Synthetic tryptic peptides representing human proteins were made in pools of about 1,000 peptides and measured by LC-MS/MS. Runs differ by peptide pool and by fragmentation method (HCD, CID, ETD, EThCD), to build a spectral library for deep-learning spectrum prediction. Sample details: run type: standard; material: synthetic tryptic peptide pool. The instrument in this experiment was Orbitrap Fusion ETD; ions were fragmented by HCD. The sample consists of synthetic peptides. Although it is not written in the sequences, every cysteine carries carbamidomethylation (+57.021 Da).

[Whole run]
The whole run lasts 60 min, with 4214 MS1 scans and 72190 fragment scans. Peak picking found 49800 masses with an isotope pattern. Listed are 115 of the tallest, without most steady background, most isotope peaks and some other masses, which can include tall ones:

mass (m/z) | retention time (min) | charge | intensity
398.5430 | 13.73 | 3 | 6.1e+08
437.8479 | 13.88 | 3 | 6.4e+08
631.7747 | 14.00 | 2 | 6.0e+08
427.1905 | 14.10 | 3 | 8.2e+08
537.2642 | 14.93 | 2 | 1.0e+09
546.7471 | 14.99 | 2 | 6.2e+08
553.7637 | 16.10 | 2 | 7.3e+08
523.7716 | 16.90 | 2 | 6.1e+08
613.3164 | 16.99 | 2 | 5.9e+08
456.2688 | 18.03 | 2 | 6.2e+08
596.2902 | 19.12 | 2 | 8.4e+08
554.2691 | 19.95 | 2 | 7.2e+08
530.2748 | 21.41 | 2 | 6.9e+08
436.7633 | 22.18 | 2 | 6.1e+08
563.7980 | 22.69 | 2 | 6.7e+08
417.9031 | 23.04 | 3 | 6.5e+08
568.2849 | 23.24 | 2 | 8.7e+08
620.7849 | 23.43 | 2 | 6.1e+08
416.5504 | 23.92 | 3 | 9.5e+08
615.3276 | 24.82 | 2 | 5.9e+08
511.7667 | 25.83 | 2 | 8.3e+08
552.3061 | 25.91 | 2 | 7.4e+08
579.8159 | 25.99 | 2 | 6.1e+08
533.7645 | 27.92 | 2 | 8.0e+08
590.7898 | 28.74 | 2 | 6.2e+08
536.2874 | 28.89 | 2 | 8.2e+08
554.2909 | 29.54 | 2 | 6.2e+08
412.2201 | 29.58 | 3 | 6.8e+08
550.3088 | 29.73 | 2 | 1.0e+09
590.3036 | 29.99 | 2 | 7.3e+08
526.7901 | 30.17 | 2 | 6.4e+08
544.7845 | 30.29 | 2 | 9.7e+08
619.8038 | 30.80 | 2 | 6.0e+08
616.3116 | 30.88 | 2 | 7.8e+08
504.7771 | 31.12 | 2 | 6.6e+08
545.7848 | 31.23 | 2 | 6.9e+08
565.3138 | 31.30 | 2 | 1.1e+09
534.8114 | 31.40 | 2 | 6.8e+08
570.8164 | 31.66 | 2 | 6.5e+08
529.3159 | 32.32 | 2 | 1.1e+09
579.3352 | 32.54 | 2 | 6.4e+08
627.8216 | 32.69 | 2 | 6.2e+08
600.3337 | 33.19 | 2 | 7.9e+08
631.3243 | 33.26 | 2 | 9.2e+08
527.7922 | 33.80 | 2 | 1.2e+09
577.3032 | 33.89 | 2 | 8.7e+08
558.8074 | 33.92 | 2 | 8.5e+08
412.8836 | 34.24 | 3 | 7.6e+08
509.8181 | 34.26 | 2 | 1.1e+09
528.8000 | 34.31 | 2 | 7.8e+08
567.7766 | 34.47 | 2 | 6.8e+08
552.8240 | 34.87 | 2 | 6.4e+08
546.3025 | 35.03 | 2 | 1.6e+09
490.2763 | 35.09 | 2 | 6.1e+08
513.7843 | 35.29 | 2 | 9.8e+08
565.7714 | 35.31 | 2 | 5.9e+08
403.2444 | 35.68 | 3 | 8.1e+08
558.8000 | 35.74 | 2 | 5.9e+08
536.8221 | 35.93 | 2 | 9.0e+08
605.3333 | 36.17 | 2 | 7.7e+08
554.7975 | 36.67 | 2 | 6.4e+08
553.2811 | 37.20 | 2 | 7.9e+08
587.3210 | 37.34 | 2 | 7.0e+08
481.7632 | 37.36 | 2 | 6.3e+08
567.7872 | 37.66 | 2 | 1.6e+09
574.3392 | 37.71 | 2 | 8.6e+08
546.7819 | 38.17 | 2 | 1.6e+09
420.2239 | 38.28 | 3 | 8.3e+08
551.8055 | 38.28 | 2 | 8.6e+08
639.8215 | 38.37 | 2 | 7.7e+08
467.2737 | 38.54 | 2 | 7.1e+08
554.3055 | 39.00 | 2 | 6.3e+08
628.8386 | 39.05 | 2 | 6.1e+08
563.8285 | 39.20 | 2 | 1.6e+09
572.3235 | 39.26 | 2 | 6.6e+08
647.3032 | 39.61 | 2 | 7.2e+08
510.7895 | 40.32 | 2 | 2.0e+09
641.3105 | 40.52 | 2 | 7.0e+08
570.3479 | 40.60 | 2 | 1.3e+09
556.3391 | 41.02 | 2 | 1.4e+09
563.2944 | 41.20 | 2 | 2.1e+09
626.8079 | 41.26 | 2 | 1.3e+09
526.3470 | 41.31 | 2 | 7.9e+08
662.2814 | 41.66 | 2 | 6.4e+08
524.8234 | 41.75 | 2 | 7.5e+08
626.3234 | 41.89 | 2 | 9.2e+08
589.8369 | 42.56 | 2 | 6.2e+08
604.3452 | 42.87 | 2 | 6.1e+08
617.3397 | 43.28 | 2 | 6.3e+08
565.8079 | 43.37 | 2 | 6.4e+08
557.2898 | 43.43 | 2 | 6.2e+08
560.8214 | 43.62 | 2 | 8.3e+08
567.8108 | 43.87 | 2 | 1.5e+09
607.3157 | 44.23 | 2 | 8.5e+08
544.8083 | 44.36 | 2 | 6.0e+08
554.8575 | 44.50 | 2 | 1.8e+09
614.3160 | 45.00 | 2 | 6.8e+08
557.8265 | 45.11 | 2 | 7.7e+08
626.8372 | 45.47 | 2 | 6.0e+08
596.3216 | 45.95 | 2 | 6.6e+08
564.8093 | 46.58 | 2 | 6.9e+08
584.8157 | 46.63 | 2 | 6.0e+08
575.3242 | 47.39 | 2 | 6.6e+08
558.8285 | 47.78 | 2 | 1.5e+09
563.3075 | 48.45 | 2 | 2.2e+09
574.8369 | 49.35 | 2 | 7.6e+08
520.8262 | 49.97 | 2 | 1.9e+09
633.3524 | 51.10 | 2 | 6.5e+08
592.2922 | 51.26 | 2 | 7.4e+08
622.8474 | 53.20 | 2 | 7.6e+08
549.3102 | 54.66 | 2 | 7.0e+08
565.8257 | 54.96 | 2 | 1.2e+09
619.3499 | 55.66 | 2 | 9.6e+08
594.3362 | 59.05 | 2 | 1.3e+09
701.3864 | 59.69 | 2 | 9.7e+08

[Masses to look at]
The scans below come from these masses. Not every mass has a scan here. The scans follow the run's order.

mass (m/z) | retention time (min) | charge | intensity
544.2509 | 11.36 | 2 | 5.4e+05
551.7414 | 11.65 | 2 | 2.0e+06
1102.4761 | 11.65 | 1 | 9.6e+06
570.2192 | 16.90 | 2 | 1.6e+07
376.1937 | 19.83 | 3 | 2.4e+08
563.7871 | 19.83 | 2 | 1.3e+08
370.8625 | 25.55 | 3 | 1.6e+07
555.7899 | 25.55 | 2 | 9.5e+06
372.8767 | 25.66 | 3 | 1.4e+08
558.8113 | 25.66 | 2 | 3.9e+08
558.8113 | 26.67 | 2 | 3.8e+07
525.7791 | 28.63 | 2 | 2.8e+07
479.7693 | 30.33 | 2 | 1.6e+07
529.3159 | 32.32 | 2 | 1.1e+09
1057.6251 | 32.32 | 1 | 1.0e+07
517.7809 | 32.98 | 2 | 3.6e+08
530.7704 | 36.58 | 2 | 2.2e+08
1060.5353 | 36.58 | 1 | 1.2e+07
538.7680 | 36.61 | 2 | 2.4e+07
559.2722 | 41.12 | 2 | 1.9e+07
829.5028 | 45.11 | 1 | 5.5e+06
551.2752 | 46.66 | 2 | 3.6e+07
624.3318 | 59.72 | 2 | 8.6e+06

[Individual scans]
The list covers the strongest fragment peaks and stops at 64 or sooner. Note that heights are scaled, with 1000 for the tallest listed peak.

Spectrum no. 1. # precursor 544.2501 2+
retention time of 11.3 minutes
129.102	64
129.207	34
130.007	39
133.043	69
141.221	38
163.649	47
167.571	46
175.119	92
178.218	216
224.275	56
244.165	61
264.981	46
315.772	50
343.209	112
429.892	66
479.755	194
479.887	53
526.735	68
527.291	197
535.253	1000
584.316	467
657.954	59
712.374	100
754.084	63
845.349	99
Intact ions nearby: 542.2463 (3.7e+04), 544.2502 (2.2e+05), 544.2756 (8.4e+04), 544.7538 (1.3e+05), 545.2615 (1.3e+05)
Top candidate: QSCQGPSPAR (secure, 99%)
Fragment annotation:
mz,ion
584.316,y6
527.291,y5
343.209,y3
712.374,y7
175.119,y1
133.043,imm(C(cam))

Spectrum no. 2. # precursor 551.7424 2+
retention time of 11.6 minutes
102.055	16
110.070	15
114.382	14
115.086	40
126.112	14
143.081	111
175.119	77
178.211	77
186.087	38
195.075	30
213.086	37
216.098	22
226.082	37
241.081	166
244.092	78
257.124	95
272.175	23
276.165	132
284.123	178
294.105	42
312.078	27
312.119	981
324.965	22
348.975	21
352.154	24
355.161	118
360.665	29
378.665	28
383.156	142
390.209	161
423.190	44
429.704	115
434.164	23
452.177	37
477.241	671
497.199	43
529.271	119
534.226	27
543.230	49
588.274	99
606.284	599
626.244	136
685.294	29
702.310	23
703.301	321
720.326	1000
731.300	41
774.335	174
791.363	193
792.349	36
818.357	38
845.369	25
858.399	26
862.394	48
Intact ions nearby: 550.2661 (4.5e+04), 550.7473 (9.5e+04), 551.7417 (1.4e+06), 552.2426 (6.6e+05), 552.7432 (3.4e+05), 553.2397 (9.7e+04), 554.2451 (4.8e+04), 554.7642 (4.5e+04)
Top candidate: [-17.0265]-QEAANESNTR (secure, 99%)
Fragment annotation:
mz,ion
720.326,y6
312.119,b3
477.241,y4
606.284,y5
703.301,y6-NH3
791.363,y7
284.123,a3
774.335,y7-NH3
241.081,b2
390.209,y3
383.156,b4
626.244,b6
276.165,y2
355.161,a4
143.081,internal AA
588.274,y5-H2O
257.124,internal AAN
244.092,internal NE
175.119,y1
543.230,precursor-NH3(2+)
862.394,y8
423.190,y8-NH3(2+)
497.199,b5
294.105,b3-H2O
115.086,internal AA-CO
186.087,internal AN
213.086,a2
226.082,internal NE-H2O
360.665,y6(2+)
845.369,y8-NH3
352.154,y6-NH3(2+)
702.310,y6-H2O
216.098,internal NT
102.055,imm(E)

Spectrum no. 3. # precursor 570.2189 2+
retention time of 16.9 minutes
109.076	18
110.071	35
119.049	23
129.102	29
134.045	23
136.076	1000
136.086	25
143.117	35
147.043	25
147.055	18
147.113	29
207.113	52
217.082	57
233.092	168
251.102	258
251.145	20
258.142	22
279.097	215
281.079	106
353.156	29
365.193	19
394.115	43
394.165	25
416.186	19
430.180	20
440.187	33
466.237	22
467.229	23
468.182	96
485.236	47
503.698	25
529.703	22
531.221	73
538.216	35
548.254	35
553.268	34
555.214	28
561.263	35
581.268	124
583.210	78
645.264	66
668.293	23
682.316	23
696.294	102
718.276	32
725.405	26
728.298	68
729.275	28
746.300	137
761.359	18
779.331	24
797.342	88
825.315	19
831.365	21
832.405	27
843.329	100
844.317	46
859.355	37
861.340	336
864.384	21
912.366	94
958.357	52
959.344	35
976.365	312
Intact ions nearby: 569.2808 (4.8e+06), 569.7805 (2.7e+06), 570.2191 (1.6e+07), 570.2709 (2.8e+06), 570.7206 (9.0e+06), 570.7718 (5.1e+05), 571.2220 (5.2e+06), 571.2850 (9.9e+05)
Top candidate: YDDTNHIM[+15.9949]D (secure, 99%)
Fragment annotation:
mz,ion
136.076,imm(Y)
861.340,y7
976.365,y8
251.102,a2
279.097,b2
581.268,y5-CH4SO
281.079,y2
843.329,y7-H2O
468.182,internal DTNH
912.366,y8-CH4SO
797.342,y7-CH4SO
531.221,y4
728.298,y6-H2O
645.264,y5
217.082,y2-CH4SO
958.357,y8-H2O
844.317,y7-NH3
859.355,b7
110.071,imm(H)
538.216,precursor-CH4SO(2+)
959.344,y8-NH3
353.156,internal TNH
394.165,y3
503.698,b8(2+)
134.045,y1
682.316,y6-CH4SO
467.229,y4-CH4SO
466.237,internal TNHI
831.365,a7
430.180,b7(2+)
251.145,internal HI
365.193,internal NHI

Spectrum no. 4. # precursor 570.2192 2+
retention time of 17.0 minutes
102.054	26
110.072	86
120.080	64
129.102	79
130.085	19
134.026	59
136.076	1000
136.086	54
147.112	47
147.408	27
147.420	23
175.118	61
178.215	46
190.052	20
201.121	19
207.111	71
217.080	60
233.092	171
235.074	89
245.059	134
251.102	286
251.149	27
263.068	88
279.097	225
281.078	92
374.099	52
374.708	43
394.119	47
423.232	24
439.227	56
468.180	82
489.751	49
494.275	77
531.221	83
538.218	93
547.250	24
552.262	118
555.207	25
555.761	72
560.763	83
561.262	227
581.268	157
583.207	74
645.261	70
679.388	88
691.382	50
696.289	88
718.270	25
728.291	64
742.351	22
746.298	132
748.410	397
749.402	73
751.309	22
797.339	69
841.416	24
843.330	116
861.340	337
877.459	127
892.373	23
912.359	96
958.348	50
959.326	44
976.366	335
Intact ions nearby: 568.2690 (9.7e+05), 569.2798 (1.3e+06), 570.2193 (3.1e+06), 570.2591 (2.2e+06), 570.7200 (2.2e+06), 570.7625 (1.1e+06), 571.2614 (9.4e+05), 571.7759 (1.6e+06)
Same precursor as scan 3 and at about the same time. Shared peaks include scan 3's b2, y2, y4, y5, y7 and y8.
Top candidate: YDDTNHIM[+15.9949]D (secure, 99%)
Fragment annotation:
mz,ion
136.076,imm(Y)
861.340,y7
976.366,y8
251.102,a2
279.097,b2
581.268,y5-CH4SO
843.330,y7-H2O
912.359,y8-CH4SO
538.218,precursor-CH4SO(2+)
281.078,y2
263.068,y2-H2O
110.072,imm(H)
531.221,y4
468.180,internal DTNH
645.261,y5
797.339,y7-CH4SO
217.080,y2-CH4SO
958.348,y8-H2O
394.119,b3
959.326,y8-NH3
251.149,internal HI

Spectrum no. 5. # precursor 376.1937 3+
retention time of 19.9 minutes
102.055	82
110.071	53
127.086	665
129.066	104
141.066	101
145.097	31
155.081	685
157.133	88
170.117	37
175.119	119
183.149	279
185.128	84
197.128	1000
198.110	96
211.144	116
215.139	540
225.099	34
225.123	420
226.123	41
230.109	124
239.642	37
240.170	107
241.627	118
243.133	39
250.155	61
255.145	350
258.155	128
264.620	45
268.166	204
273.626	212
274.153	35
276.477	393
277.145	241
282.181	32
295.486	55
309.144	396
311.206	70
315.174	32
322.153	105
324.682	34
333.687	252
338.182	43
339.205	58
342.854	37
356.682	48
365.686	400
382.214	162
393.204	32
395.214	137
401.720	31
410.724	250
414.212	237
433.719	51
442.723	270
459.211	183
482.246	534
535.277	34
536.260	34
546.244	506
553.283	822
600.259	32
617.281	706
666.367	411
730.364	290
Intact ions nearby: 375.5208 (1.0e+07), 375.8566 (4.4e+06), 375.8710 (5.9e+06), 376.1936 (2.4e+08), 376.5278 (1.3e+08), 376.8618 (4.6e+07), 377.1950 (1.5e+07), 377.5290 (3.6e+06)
Top candidate: ELGPLASHM[+15.9949]R (secure, 99%)
Fragment annotation:
mz,ion
553.283,y5-CH4SO
617.281,y5
215.139,a2
482.246,y4-CH4SO
546.244,y4
225.123,b2-H2O
666.367,y6-CH4SO
365.686,y6(2+)
309.144,y5(2+)
276.477,y7(3+)
730.364,y6
442.723,y8(2+)
333.687,y6-CH4SO(2+)
410.724,y8-CH4SO(2+)
277.145,y5-CH4SO(2+)
414.212,y7(2+)
273.626,y4(2+)
268.166,internal LGP
459.211,y3
382.214,y7-CH4SO(2+)
395.214,y3-CH4SO
258.155,y2-CH4SO
230.109,y3(2+)
175.119,y1
241.627,y4-CH4SO(2+)
322.153,y2
198.110,y3-CH4SO(2+)
102.055,a1
339.205,internal GPLA
295.486,y8(3+)
110.071,imm(H)
433.719,y8-H2O(2+)
356.682,y6-H2O(2+)
264.620,y4-H2O(2+)
226.123,b2-H2O 13C
243.133,b2
282.181,internal PLA
600.259,y5-NH3

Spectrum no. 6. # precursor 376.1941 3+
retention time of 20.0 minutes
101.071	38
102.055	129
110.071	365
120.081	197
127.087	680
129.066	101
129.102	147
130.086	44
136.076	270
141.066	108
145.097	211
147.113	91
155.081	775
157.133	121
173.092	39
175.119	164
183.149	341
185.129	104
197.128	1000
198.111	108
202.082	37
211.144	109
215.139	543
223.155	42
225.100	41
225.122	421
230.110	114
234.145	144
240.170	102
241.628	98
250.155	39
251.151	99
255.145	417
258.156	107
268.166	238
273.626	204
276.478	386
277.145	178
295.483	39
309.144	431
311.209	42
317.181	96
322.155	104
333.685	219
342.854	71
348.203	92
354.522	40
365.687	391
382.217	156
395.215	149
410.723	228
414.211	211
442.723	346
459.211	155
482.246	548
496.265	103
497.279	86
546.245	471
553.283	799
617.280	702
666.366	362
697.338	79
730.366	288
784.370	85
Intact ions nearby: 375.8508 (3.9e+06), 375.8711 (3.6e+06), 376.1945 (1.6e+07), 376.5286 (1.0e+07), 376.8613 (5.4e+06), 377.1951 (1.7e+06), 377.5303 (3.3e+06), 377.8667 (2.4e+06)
The same precursor as scan 5 and at about the same time. Recurring here: scan 5's y5, y5(2+), y6, y6(2+), y7(2+), y7(3+), y8(2+) and y8(3+).
Top candidate: ELGPLASHM[+15.9949]R (secure, 99%)
Fragment annotation:
mz,ion
553.283,y5-CH4SO
617.280,y5
482.246,y4-CH4SO
215.139,a2
546.245,y4
309.144,y5(2+)
225.122,b2-H2O
365.687,y6(2+)
276.478,y7(3+)
110.071,imm(H)
666.366,y6-CH4SO
442.723,y8(2+)
730.366,y6
268.166,internal LGP
410.723,y8-CH4SO(2+)
333.685,y6-CH4SO(2+)
414.211,y7(2+)
273.626,y4(2+)
277.145,y5-CH4SO(2+)
175.119,y1
382.217,y7-CH4SO(2+)
459.211,y3
395.215,y3-CH4SO
102.055,a1
230.110,y3(2+)
198.111,y3-CH4SO(2+)
258.156,y2-CH4SO
322.155,y2
241.628,y4-CH4SO(2+)
295.483,y8(3+)

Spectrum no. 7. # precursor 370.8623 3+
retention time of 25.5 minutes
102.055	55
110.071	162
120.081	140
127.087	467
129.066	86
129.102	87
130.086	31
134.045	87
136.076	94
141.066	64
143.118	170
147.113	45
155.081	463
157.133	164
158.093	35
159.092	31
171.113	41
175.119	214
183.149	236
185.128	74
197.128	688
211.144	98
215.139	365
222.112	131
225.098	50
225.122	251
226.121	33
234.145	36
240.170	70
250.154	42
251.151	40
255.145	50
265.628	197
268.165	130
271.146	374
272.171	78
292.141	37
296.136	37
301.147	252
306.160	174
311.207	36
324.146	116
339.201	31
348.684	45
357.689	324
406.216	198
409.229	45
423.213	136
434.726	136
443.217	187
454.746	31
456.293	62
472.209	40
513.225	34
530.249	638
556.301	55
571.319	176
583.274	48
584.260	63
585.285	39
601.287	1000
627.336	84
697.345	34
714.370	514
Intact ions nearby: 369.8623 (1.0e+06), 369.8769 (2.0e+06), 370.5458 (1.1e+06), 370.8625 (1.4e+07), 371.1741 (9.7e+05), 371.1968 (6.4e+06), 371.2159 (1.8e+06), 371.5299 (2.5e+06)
Relative to scan 5, this peptide measures about 15.99 Da lighter. The peaks in common include scan 5's y1. Shifted by that mass, divided by the ion's charge: that scan's y2 to 306.160, y3 to 443.217, y3(2+) to 222.112, y4 to 530.249, y4(2+) to 265.628.
Top candidate: ELGPLASHMR (secure, 99%)
Fragment annotation:
mz,ion
601.287,y5
530.249,y4
714.370,y6
127.087,internal GP-CO
155.081,internal GP
271.146,y7(3+)
215.139,a2
357.689,y6(2+)
301.147,y5(2+)
225.122,b2-H2O
183.149,internal PL-CO
175.119,y1
406.216,y7(2+)
265.628,y4(2+)
443.217,y3
306.160,y2
143.118,internal LG-CO
157.133,internal LA-CO
110.071,imm(H)
434.726,y8(2+)
222.112,y3(2+)
268.165,internal LGP
211.144,internal PL
185.128,internal LA
584.260,y5-NH3
102.055,a1
225.098,internal SH
583.274,y5-H2O
348.684,y6-H2O(2+)
171.113,internal LG
296.136,internal ASH
292.141,y5-H2O(2+)
158.093,y1-NH3
697.345,y6-NH3
513.225,y4-NH3
339.201,internal GPLA

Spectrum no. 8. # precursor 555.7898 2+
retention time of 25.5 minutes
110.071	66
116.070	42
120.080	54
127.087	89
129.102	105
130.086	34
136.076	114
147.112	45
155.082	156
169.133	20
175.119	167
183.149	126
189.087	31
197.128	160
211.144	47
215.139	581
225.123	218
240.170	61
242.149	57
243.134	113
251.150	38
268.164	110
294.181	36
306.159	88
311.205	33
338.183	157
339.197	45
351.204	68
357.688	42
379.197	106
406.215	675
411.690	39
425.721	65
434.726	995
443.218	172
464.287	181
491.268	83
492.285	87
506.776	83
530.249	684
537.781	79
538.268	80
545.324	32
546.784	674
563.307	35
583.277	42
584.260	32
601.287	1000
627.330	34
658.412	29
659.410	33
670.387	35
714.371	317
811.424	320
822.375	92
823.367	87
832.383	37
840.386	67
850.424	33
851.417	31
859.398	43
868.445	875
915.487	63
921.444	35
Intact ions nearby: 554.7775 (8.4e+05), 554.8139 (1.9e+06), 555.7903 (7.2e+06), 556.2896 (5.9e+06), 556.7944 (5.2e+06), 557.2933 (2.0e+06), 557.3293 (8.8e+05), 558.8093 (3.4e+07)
Same neutral mass as scan 7, in a different charge state and at about the same time. Shared peaks include scan 7's y2, y3, y4, y5, y6, y6(2+), y7(2+) and y8(2+).
Top candidate: ELGPLASHMR (secure, 99%)
Fragment annotation:
mz,ion
601.287,y5
434.726,y8(2+)
868.445,y8
530.249,y4
406.215,y7(2+)
546.784,precursor-H2O(2+)
215.139,a2
811.424,y7
714.371,y6
225.123,b2-H2O
443.218,y3
175.119,y1
155.082,internal GP
183.149,internal PL-CO
243.134,b2
268.164,internal LGP
379.197,b4-H2O
127.087,internal GP-CO
306.159,y2
492.285,b5-H2O
491.268,y9(2+)
110.071,imm(H)
425.721,y8-H2O(2+)
211.144,internal PL
339.197,internal GPLA
583.277,y5-H2O
357.688,y6(2+)
584.260,y5-NH3
851.417,y8-NH3

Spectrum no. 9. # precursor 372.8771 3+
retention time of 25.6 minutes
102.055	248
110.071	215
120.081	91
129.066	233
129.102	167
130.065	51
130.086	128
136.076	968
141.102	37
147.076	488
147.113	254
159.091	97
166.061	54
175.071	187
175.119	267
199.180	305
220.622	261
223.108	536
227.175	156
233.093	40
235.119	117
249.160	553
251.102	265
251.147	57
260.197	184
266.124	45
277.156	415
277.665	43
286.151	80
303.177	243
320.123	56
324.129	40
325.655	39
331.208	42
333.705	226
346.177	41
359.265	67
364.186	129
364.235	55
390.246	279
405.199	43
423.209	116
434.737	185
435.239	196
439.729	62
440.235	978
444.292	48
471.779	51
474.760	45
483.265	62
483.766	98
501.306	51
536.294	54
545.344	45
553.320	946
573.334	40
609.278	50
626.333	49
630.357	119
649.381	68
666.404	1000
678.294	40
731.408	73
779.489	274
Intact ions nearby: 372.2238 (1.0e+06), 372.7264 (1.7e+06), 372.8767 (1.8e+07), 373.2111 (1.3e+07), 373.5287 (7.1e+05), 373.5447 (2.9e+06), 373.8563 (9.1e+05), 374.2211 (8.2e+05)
Top candidate: SSYLLIHQR (probable, 95%); alternatively SSYLIIHQR (outside chance, 5%)
Fragment annotation for the first candidate:
mz,ion
666.404,y5
440.235,y3
136.076,imm(Y)
553.320,y4
249.160,internal YL-CO
223.108,internal SY-CO
147.076,a2
277.156,internal YL
199.180,internal LL-CO
390.246,y6(2+)
779.489,y6
175.119,y1
251.102,internal SY
220.622,y3(2+)
303.177,y2
333.705,y5(2+)
110.071,imm(H)
175.071,b2
227.175,internal LL
364.186,internal SYL
423.209,y3-NH3
286.151,y2-NH3
649.381,y5-NH3
251.147,internal IH
320.123,b3-H2O
364.235,internal LIH
536.294,y4-NH3
471.779,y7(2+)
266.124,internal HQ
346.177,internal SYL-H2O
233.093,internal SY-H2O

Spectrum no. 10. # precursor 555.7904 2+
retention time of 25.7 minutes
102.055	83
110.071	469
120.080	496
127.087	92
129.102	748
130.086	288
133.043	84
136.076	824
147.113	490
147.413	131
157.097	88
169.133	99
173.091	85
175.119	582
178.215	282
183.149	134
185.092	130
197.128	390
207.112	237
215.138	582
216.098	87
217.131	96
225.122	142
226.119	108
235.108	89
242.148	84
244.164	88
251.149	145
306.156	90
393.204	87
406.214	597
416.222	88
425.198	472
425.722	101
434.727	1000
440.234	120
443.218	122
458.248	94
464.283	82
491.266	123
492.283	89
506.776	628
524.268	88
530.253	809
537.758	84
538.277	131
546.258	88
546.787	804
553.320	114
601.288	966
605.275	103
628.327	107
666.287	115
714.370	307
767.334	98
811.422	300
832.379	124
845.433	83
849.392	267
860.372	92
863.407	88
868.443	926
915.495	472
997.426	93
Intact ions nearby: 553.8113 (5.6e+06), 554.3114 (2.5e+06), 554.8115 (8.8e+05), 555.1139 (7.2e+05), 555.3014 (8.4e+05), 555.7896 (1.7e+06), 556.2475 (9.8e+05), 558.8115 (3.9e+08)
The same neutral mass as scan 7, at another charge and at about the same time. Recurring here: that scan's y1, y2, y3, y4, y5, y6, y7(2+) and y8(2+).
Top candidate: ELGPLASHMR (secure, 99%)
Fragment annotation:
mz,ion
434.727,y8(2+)
601.288,y5
868.443,y8
530.253,y4
546.787,precursor-H2O(2+)
406.214,y7(2+)
215.138,a2
175.119,y1
110.071,imm(H)
714.370,y6
811.422,y7
225.122,b2-H2O
491.266,y9(2+)
443.218,y3
425.722,y8-H2O(2+)
306.156,y2
492.283,b5-H2O
102.055,a1

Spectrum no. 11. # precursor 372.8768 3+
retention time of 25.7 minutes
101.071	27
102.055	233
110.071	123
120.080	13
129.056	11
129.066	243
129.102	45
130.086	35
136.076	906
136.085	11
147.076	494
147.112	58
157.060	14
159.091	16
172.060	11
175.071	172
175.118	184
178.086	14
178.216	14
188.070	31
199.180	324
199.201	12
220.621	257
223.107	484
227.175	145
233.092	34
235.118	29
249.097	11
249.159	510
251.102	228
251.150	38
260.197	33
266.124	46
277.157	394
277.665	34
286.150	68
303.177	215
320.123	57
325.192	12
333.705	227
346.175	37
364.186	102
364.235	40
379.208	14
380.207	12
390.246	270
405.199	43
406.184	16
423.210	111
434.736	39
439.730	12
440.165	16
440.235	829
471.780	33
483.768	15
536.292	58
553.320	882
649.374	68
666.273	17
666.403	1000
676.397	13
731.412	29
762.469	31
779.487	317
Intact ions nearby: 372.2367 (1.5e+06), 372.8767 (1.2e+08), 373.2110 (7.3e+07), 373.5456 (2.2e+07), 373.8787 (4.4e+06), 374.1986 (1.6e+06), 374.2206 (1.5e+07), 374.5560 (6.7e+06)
The same precursor as scan 9 and at about the same time. Recurring here: that scan's y3, y3(2+), y4, y5, y5(2+), y6, y6(2+) and y7(2+).
Top candidate: SSYLLIHQR (probable, 95%); alternatively SSYLIIHQR (outside chance, 5%)
Fragment annotation for the first candidate:
mz,ion
666.403,y5
136.076,imm(Y)
553.320,y4
440.235,y3
249.159,internal YL-CO
147.076,a2
223.107,internal SY-CO
277.157,internal YL
199.180,internal LL-CO
779.487,y6
390.246,y6(2+)
220.621,y3(2+)
251.102,internal SY
333.705,y5(2+)
303.177,y2
175.118,y1
175.071,b2
227.175,internal LL
110.071,imm(H)
423.210,y3-NH3
364.186,internal SYL
649.374,y5-NH3
286.150,y2-NH3
536.292,y4-NH3
320.123,b3-H2O
266.124,internal HQ
364.235,internal LIH
251.150,internal IH
346.175,internal SYL-H2O
233.092,internal SY-H2O
471.780,y7(2+)
101.071,imm(Q)
157.060,b2-H2O
379.208,internal IHQ
325.192,y5-NH3(2+)

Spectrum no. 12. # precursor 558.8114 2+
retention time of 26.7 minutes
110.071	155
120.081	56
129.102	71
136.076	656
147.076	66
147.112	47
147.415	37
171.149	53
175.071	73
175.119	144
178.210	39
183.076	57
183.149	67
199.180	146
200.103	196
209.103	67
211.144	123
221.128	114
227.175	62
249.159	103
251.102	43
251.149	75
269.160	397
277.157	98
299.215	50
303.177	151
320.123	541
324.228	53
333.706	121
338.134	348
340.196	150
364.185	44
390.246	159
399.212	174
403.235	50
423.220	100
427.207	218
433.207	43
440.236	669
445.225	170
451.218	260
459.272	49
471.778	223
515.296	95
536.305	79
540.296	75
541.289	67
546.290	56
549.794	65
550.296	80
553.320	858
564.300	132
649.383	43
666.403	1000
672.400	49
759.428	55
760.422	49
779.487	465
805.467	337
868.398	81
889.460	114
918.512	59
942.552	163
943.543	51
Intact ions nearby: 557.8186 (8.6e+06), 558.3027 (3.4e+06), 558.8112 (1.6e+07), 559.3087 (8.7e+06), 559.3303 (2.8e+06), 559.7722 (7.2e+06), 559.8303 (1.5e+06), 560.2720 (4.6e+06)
Same neutral mass as scan 11, at another charge. The peaks in common include scan 11's y2, y3, y4, y5, y5(2+), y6, y6(2+) and y7(2+).
Top candidate: SSYLLIHQR (probable, 95%); alternatively SSYLIIHQR (outside chance, 5%)
Fragment annotation for the first candidate:
mz,ion
666.403,y5
553.320,y4
440.236,y3
136.076,imm(Y)
320.123,b3-H2O
779.487,y6
338.134,b3
451.218,b4
471.778,y7(2+)
942.552,y7
390.246,y6(2+)
110.071,imm(H)
303.177,y2
199.180,internal LL-CO
175.119,y1
564.300,b5
333.706,y5(2+)
249.159,internal YL-CO
423.220,a4
277.157,internal YL
515.296,y8(2+)
550.296,precursor-NH3(2+)
536.305,a5
251.149,internal IH
175.071,b2
147.076,a2
227.175,internal LL
546.290,b5-H2O
943.543,y7 13C
364.185,internal SYL
649.383,y5-NH3
433.207,b4-H2O
251.102,internal SY

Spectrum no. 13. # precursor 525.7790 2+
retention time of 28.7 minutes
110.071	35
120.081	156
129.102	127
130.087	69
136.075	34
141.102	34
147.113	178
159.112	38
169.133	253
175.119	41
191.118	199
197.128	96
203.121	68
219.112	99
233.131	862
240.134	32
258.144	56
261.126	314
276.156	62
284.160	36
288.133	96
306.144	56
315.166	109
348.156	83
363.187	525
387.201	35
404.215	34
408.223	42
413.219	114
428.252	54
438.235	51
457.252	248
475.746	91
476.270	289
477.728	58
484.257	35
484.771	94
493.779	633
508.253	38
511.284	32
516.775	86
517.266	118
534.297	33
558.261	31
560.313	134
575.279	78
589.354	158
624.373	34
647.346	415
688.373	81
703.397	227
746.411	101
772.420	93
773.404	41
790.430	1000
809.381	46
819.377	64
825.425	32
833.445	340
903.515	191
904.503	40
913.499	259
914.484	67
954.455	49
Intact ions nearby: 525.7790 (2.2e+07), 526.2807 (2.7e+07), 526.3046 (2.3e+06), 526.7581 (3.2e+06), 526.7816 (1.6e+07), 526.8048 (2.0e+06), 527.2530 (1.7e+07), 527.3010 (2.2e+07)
Top candidate: M[+15.9949]LSNLISEK (uncertain, 50%); alternatively M[+15.9949]LSNILSEK (uncertain, 50%)
Fragment annotation for the first candidate:
mz,ion
790.430,y7
233.131,a2
493.779,precursor-CH4SO(2+)
363.187,y3
261.126,b2
476.270,y4
703.397,y6
903.515,y8
147.113,y1
589.354,y5
129.102,y1-H2O
517.266,precursor-NH3(2+)
315.166,internal LSN
197.128,b2-CH4SO
772.420,y7-H2O
516.775,precursor-H2O(2+)
348.156,b3
688.373,b6
575.279,b5
130.087,y1-NH3
276.156,y2
258.144,y2-H2O
428.252,internal LSNL
773.404,y7-NH3
904.503,y8 13C
284.160,b3-CH4SO
387.201,y7-NH3(2+)
624.373,b6-CH4SO
511.284,b5-CH4SO
558.261,b5-NH3

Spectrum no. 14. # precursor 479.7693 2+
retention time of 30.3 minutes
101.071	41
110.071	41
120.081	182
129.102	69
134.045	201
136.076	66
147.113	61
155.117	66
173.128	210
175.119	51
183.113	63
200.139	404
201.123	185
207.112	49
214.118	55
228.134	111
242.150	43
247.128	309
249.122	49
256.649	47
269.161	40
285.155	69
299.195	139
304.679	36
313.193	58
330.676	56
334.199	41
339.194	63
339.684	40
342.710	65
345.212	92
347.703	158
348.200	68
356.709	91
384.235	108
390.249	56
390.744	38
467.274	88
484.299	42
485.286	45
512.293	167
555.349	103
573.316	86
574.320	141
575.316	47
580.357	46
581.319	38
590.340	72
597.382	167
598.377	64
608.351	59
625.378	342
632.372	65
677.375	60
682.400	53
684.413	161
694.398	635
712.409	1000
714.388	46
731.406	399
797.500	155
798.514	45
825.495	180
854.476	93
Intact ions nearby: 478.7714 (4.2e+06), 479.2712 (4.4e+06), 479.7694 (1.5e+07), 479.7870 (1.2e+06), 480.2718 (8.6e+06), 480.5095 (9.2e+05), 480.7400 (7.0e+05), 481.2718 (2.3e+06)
Top candidate: NIRQLSLD (secure, 99%)
Fragment annotation:
mz,ion
712.409,b6
694.398,b6-H2O
200.139,a2
731.406,y6
625.378,b5
247.128,y2
173.128,internal LS-CO
134.045,y1
201.123,internal LS
825.495,b7
512.293,b4
597.382,a5
684.413,a6
347.703,b6-H2O(2+)
797.500,a7
228.134,b2
384.235,b3
356.709,b6(2+)
348.200,b6-NH3(2+)
598.377,a5 13C
183.113,internal LS-H2O
608.351,b5-NH3
313.193,b5(2+)
256.649,b4(2+)
798.514,a7 13C
485.286,internal RQLS
242.150,internal QL
484.299,a4
101.071,imm(Q)
304.679,b5-NH3(2+)

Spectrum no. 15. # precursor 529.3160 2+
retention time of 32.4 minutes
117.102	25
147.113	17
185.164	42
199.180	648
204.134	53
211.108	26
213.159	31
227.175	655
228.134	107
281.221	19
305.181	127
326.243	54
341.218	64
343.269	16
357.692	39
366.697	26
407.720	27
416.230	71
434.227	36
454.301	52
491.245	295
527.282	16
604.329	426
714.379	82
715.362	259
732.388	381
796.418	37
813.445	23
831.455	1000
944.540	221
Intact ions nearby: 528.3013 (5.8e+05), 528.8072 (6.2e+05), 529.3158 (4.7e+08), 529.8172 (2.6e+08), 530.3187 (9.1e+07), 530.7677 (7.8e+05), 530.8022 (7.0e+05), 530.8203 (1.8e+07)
Top candidate: ILVQLGETGK (secure, 99%)
Fragment annotation:
mz,ion
831.455,y8
227.175,b2
199.180,a2
604.329,y6
732.388,y7
491.245,y5
715.362,y7-NH3
944.540,y9
305.181,y3
228.134,internal VQ
714.379,y7-H2O
416.230,y8(2+)
341.218,internal LVQ
326.243,b3
204.134,y2
454.301,b4
185.164,internal LV-CO
357.692,y7-H2O(2+)
434.227,y4
213.159,internal LV
407.720,y8-NH3(2+)
366.697,y7(2+)
813.445,y8-H2O
147.113,y1

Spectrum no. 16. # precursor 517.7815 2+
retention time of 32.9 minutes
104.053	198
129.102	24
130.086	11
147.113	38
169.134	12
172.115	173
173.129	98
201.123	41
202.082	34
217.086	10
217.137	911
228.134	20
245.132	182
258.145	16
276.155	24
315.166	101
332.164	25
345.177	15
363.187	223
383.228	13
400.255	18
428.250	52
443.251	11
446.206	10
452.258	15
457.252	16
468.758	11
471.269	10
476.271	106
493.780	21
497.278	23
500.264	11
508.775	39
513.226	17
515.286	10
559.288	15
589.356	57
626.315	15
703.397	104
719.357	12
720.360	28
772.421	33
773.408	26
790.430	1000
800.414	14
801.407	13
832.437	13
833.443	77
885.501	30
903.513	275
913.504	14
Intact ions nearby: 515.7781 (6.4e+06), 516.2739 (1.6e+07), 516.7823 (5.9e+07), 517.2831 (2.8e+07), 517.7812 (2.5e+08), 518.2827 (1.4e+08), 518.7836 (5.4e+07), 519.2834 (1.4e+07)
Top candidate: MLSNLISEK (uncertain, 50%); alternatively MLSNILSEK (uncertain, 50%)
Fragment annotation for the first candidate:
mz,ion
790.430,y7
217.137,a2
903.513,y8
363.187,y3
104.053,imm(M)
245.132,b2
476.271,y4
703.397,y6
315.166,internal LSN
173.129,internal LS-CO
589.356,y5
428.250,internal LSNL
201.123,internal LS
508.775,precursor-H2O(2+)
147.113,y1
202.082,internal SN
772.421,y7-H2O
885.501,y8-H2O
773.408,y7-NH3
332.164,b3
276.155,y2
129.102,y1-H2O
228.134,internal NL
258.145,y2-H2O
452.258,y8(2+)
559.288,b5
345.177,y3-H2O
443.251,y8-H2O(2+)
130.086,y1-NH3
446.206,b4
217.086,internal SE

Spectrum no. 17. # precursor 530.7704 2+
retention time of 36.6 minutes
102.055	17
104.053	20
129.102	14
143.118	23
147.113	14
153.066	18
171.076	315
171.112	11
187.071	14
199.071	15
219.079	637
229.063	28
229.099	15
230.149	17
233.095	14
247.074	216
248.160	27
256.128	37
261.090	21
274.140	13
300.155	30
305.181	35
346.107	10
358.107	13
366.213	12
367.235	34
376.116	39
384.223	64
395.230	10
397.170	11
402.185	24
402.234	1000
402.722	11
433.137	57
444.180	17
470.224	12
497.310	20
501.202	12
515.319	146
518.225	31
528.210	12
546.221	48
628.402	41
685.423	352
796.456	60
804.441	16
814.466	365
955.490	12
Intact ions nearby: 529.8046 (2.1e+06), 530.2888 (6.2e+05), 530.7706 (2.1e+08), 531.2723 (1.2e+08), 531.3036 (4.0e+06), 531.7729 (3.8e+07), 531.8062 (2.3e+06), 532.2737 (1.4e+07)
Top candidate: DMEGLIPGTK (secure, 99%)
Fragment annotation:
mz,ion
402.234,y4
219.079,a2
814.466,y8
685.423,y7
247.074,b2
515.319,y5
384.223,y4-H2O
796.456,y8-H2O
433.137,b4
546.221,b5
628.402,y6
376.116,b3
256.128,internal PGT
305.181,y3
518.225,a5
300.155,internal EGL
229.063,b2-H2O
248.160,y2
143.118,internal GL-CO
261.090,internal ME
497.310,y5-H2O
104.053,imm(M)
230.149,y2-H2O
102.055,imm(E)
129.102,y1-H2O
187.071,internal EG
147.113,y1
233.095,internal ME-CO
358.107,b3-H2O
528.210,b5-H2O
171.112,internal GL

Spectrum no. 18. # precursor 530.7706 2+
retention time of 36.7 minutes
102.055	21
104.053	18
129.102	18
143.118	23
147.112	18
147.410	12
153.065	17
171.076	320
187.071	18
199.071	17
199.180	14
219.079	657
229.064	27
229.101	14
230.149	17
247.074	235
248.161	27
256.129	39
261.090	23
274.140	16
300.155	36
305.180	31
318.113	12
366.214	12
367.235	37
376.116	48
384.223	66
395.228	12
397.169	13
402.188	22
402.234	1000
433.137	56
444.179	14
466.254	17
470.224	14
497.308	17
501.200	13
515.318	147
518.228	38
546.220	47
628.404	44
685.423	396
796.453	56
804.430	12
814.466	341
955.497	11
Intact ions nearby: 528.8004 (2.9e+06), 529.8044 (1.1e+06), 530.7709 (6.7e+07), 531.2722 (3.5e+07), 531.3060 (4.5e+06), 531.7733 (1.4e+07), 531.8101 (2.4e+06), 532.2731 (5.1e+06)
The same precursor as scan 17 and at about the same time. Shared peaks include that scan's y1, y2, y3, y4, y5, y6, y7 and y8.
Top candidate: DMEGLIPGTK (secure, 99%)
Fragment annotation:
mz,ion
402.234,y4
219.079,a2
685.423,y7
814.466,y8
247.074,b2
515.318,y5
384.223,y4-H2O
796.453,y8-H2O
433.137,b4
376.116,b3
546.220,b5
628.404,y6
256.129,internal PGT
518.228,a5
300.155,internal EGL
305.180,y3
229.064,b2-H2O
248.161,y2
261.090,internal ME
102.055,imm(E)
104.053,imm(M)
129.102,y1-H2O
187.071,internal EG
147.112,y1
230.149,y2-H2O
497.308,y5-H2O
318.113,internal MEG

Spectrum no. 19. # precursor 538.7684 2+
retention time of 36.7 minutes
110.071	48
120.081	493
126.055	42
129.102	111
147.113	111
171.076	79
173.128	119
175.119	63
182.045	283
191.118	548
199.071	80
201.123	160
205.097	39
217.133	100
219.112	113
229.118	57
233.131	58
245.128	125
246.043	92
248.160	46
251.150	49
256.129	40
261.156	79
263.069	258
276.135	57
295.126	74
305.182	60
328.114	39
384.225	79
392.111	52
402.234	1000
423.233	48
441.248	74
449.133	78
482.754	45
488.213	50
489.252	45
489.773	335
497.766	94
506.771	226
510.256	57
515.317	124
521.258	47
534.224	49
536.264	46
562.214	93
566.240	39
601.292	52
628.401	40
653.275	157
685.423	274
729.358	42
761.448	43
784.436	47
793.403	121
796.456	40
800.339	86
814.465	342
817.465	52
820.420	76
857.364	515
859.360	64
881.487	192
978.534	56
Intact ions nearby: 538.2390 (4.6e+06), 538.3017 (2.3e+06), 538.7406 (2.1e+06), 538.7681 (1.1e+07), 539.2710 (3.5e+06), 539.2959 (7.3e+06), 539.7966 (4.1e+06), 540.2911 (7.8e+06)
Compared with scan 18, the neutral mass is about 16.00 Da heavier. The peaks in common include scan 18's y1, y2, y3, y4, y5, y6, y7 and y8. Shifted by that mass: scan 18's b2 to 263.069, b3 to 392.111, b4 to 449.133, b5 to 562.214.
Top candidate: DM[+15.9949]EGLIPGTK (secure, 99%)
Fragment annotation:
mz,ion
402.234,y4
814.465,y8
685.423,y7
263.069,b2
506.771,precursor-CH4SO(2+)
515.317,y5
129.102,y1-H2O
147.113,y1
562.214,b5
199.071,b2-CH4SO
384.225,y4-H2O
449.133,b4
305.182,y3
392.111,b3
534.224,a5
248.160,y2
628.401,y6
796.456,y8-H2O
256.129,internal PGT
328.114,b3-CH4SO

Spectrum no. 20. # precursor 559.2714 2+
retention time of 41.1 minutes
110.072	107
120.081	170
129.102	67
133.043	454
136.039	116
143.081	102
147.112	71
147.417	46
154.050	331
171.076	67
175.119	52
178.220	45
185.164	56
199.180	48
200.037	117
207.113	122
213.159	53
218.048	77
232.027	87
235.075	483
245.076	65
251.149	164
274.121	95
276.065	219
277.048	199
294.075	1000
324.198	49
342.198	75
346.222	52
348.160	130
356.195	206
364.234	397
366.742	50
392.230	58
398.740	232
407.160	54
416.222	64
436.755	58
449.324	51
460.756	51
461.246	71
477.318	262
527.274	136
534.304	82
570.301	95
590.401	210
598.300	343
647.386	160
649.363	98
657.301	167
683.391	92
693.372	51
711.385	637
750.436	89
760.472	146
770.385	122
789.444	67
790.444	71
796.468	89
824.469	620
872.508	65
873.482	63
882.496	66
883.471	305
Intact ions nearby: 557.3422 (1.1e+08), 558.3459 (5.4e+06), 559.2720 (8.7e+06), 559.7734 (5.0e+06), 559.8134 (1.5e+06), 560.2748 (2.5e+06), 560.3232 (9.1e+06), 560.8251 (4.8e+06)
Top candidate: SM[+15.9949]ILHLLCD (secure, 99%)
Fragment annotation:
mz,ion
294.075,y2
711.385,b6
824.469,b7
235.075,b2
133.043,imm(C(cam))
364.234,internal ILH
598.300,b5
883.471,y7
477.318,internal ILHL
276.065,y2-H2O
356.195,b6(2+)
657.301,y5
251.149,internal LH
647.386,b6-CH4SO
760.472,b7-CH4SO
527.274,precursor-CH4SO(2+)
348.160,b3
770.385,y6
110.072,imm(H)
274.121,internal LC
570.301,a5
683.391,a6
796.468,a7
534.304,b5-CH4SO
461.246,b4
171.076,b2-CH4SO
407.160,y3
693.372,b6-H2O

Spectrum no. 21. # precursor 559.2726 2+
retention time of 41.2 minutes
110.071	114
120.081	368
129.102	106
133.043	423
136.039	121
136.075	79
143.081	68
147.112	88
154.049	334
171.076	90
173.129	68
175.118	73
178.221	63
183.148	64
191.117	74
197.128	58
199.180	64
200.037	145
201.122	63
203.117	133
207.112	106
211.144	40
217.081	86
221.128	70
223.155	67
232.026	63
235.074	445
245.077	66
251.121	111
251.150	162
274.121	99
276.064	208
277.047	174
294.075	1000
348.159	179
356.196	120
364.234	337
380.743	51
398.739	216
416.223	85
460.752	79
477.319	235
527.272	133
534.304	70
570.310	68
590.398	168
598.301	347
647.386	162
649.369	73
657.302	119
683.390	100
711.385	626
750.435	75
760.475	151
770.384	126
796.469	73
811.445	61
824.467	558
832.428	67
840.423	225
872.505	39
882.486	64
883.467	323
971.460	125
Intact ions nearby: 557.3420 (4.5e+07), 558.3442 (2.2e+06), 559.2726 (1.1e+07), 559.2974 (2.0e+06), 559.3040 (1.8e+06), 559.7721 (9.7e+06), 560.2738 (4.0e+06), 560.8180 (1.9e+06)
The same precursor as scan 20 and at about the same time. The peaks in common include that scan's b5, b6, b6(2+), b7, y2, y5, y6 and y7.
Top candidate: SM[+15.9949]ILHLLCD (secure, 99%)
Fragment annotation:
mz,ion
294.075,y2
711.385,b6
824.467,b7
235.074,b2
133.043,imm(C(cam))
598.301,b5
364.234,internal ILH
883.467,y7
477.319,internal ILHL
276.064,y2-H2O
348.159,b3
251.150,internal LH
647.386,b6-CH4SO
760.475,b7-CH4SO
527.272,precursor-CH4SO(2+)
770.384,y6
356.196,b6(2+)
657.302,y5
110.071,imm(H)
683.390,a6
274.121,internal LC
171.076,b2-CH4SO
796.469,a7
534.304,b5-CH4SO
570.310,a5
223.155,internal LH-CO

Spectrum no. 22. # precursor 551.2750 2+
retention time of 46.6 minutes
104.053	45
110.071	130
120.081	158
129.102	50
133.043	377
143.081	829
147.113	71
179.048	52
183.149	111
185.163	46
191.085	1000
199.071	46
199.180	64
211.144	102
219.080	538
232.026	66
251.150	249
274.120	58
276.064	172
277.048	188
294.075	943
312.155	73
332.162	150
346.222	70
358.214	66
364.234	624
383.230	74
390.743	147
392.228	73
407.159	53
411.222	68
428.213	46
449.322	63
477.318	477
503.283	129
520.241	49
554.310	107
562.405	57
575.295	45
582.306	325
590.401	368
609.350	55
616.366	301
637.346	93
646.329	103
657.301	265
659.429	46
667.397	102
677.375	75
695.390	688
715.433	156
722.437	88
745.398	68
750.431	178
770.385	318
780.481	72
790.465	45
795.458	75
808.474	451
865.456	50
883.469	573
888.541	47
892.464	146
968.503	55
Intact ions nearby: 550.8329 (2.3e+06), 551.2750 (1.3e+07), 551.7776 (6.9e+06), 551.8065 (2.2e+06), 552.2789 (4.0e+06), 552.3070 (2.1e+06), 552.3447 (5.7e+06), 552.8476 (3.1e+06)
Against scan 20, the neutral mass is about 15.99 Da lighter. Recurring here: scan 20's y2, y3, y5, y6 and y7. Moved by the same mass: that scan's b2 to 219.080, b3 to 332.162, b5 to 582.306, b6 to 695.390, b7 to 808.474.
Top candidate: SMILHLLCD (secure, 99%)
Fragment annotation:
mz,ion
191.085,a2
294.075,y2
695.390,b6
364.234,internal ILH
883.469,y7
219.080,b2
477.318,internal ILHL
808.474,b7
133.043,imm(C(cam))
582.306,b5
770.385,y6
657.301,y5
251.150,internal LH
276.064,y2-H2O
332.162,b3
110.071,imm(H)
554.310,a5
667.397,a6
677.375,b6-H2O
780.481,a7
358.214,internal MIL
274.120,internal LC
968.503,b8
407.159,y3
865.456,y7-H2O
520.241,y4
104.053,imm(M)
790.465,b7-H2O

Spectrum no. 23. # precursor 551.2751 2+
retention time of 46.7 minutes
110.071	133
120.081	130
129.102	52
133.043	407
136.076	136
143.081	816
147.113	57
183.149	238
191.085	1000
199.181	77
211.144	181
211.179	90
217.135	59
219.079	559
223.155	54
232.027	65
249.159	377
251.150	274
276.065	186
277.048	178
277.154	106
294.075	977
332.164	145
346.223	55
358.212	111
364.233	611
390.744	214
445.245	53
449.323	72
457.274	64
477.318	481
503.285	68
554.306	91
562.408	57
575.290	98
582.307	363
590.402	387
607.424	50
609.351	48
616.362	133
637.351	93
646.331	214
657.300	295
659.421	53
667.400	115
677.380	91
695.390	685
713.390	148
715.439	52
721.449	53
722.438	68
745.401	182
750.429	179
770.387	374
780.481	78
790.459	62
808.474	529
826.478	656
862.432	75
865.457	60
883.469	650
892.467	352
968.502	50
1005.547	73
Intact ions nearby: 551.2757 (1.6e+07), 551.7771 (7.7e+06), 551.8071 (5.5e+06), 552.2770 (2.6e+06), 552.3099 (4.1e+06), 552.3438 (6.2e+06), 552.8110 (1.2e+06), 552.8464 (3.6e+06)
Same precursor as scan 22 and at about the same time. Shared peaks include scan 22's b5, b6, b7, b8, y2, y5, y6 and y7.
Top candidate: SMILHLLCD (secure, 99%)
Fragment annotation:
mz,ion
191.085,a2
294.075,y2
695.390,b6
883.469,y7
364.233,internal ILH
219.079,b2
808.474,b7
477.318,internal ILHL
133.043,imm(C(cam))
770.387,y6
582.307,b5
657.300,y5
251.150,internal LH
276.065,y2-H2O
332.164,b3
110.071,imm(H)
667.400,a6
358.212,internal MIL
677.380,b6-H2O
554.306,a5
780.481,a7
790.459,b7-H2O
865.457,y7-H2O
223.155,internal LH-CO
445.245,b4
968.502,b8

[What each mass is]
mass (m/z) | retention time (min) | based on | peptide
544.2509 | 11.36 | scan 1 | QSCQGPSPAR
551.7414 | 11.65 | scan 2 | [-17.0265]-QEAANESNTR
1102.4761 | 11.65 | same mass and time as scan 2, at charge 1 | [-17.0265]-QEAANESNTR
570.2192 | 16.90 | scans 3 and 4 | YDDTNHIM[+15.9949]D
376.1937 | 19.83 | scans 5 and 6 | ELGPLASHM[+15.9949]R
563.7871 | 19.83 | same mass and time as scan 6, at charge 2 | ELGPLASHM[+15.9949]R
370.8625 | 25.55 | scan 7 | ELGPLASHMR
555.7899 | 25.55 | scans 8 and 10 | ELGPLASHMR
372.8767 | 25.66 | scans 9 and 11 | SSYLLIHQR
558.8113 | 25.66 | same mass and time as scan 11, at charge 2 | SSYLLIHQR
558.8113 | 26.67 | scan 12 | SSYLLIHQR
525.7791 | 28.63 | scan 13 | M[+15.9949]LSNLISEK (I or L uncertain)
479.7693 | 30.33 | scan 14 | NIRQLSLD
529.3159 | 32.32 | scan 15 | ILVQLGETGK
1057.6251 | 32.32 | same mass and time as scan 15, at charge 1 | ILVQLGETGK
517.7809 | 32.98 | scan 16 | MLSNLISEK (I or L uncertain)
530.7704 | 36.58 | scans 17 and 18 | DMEGLIPGTK
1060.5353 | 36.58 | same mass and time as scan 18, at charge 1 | DMEGLIPGTK
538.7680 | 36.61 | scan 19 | DM[+15.9949]EGLIPGTK
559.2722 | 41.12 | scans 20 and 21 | SM[+15.9949]ILHLLCD
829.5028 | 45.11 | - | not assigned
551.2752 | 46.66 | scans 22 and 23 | SMILHLLCD
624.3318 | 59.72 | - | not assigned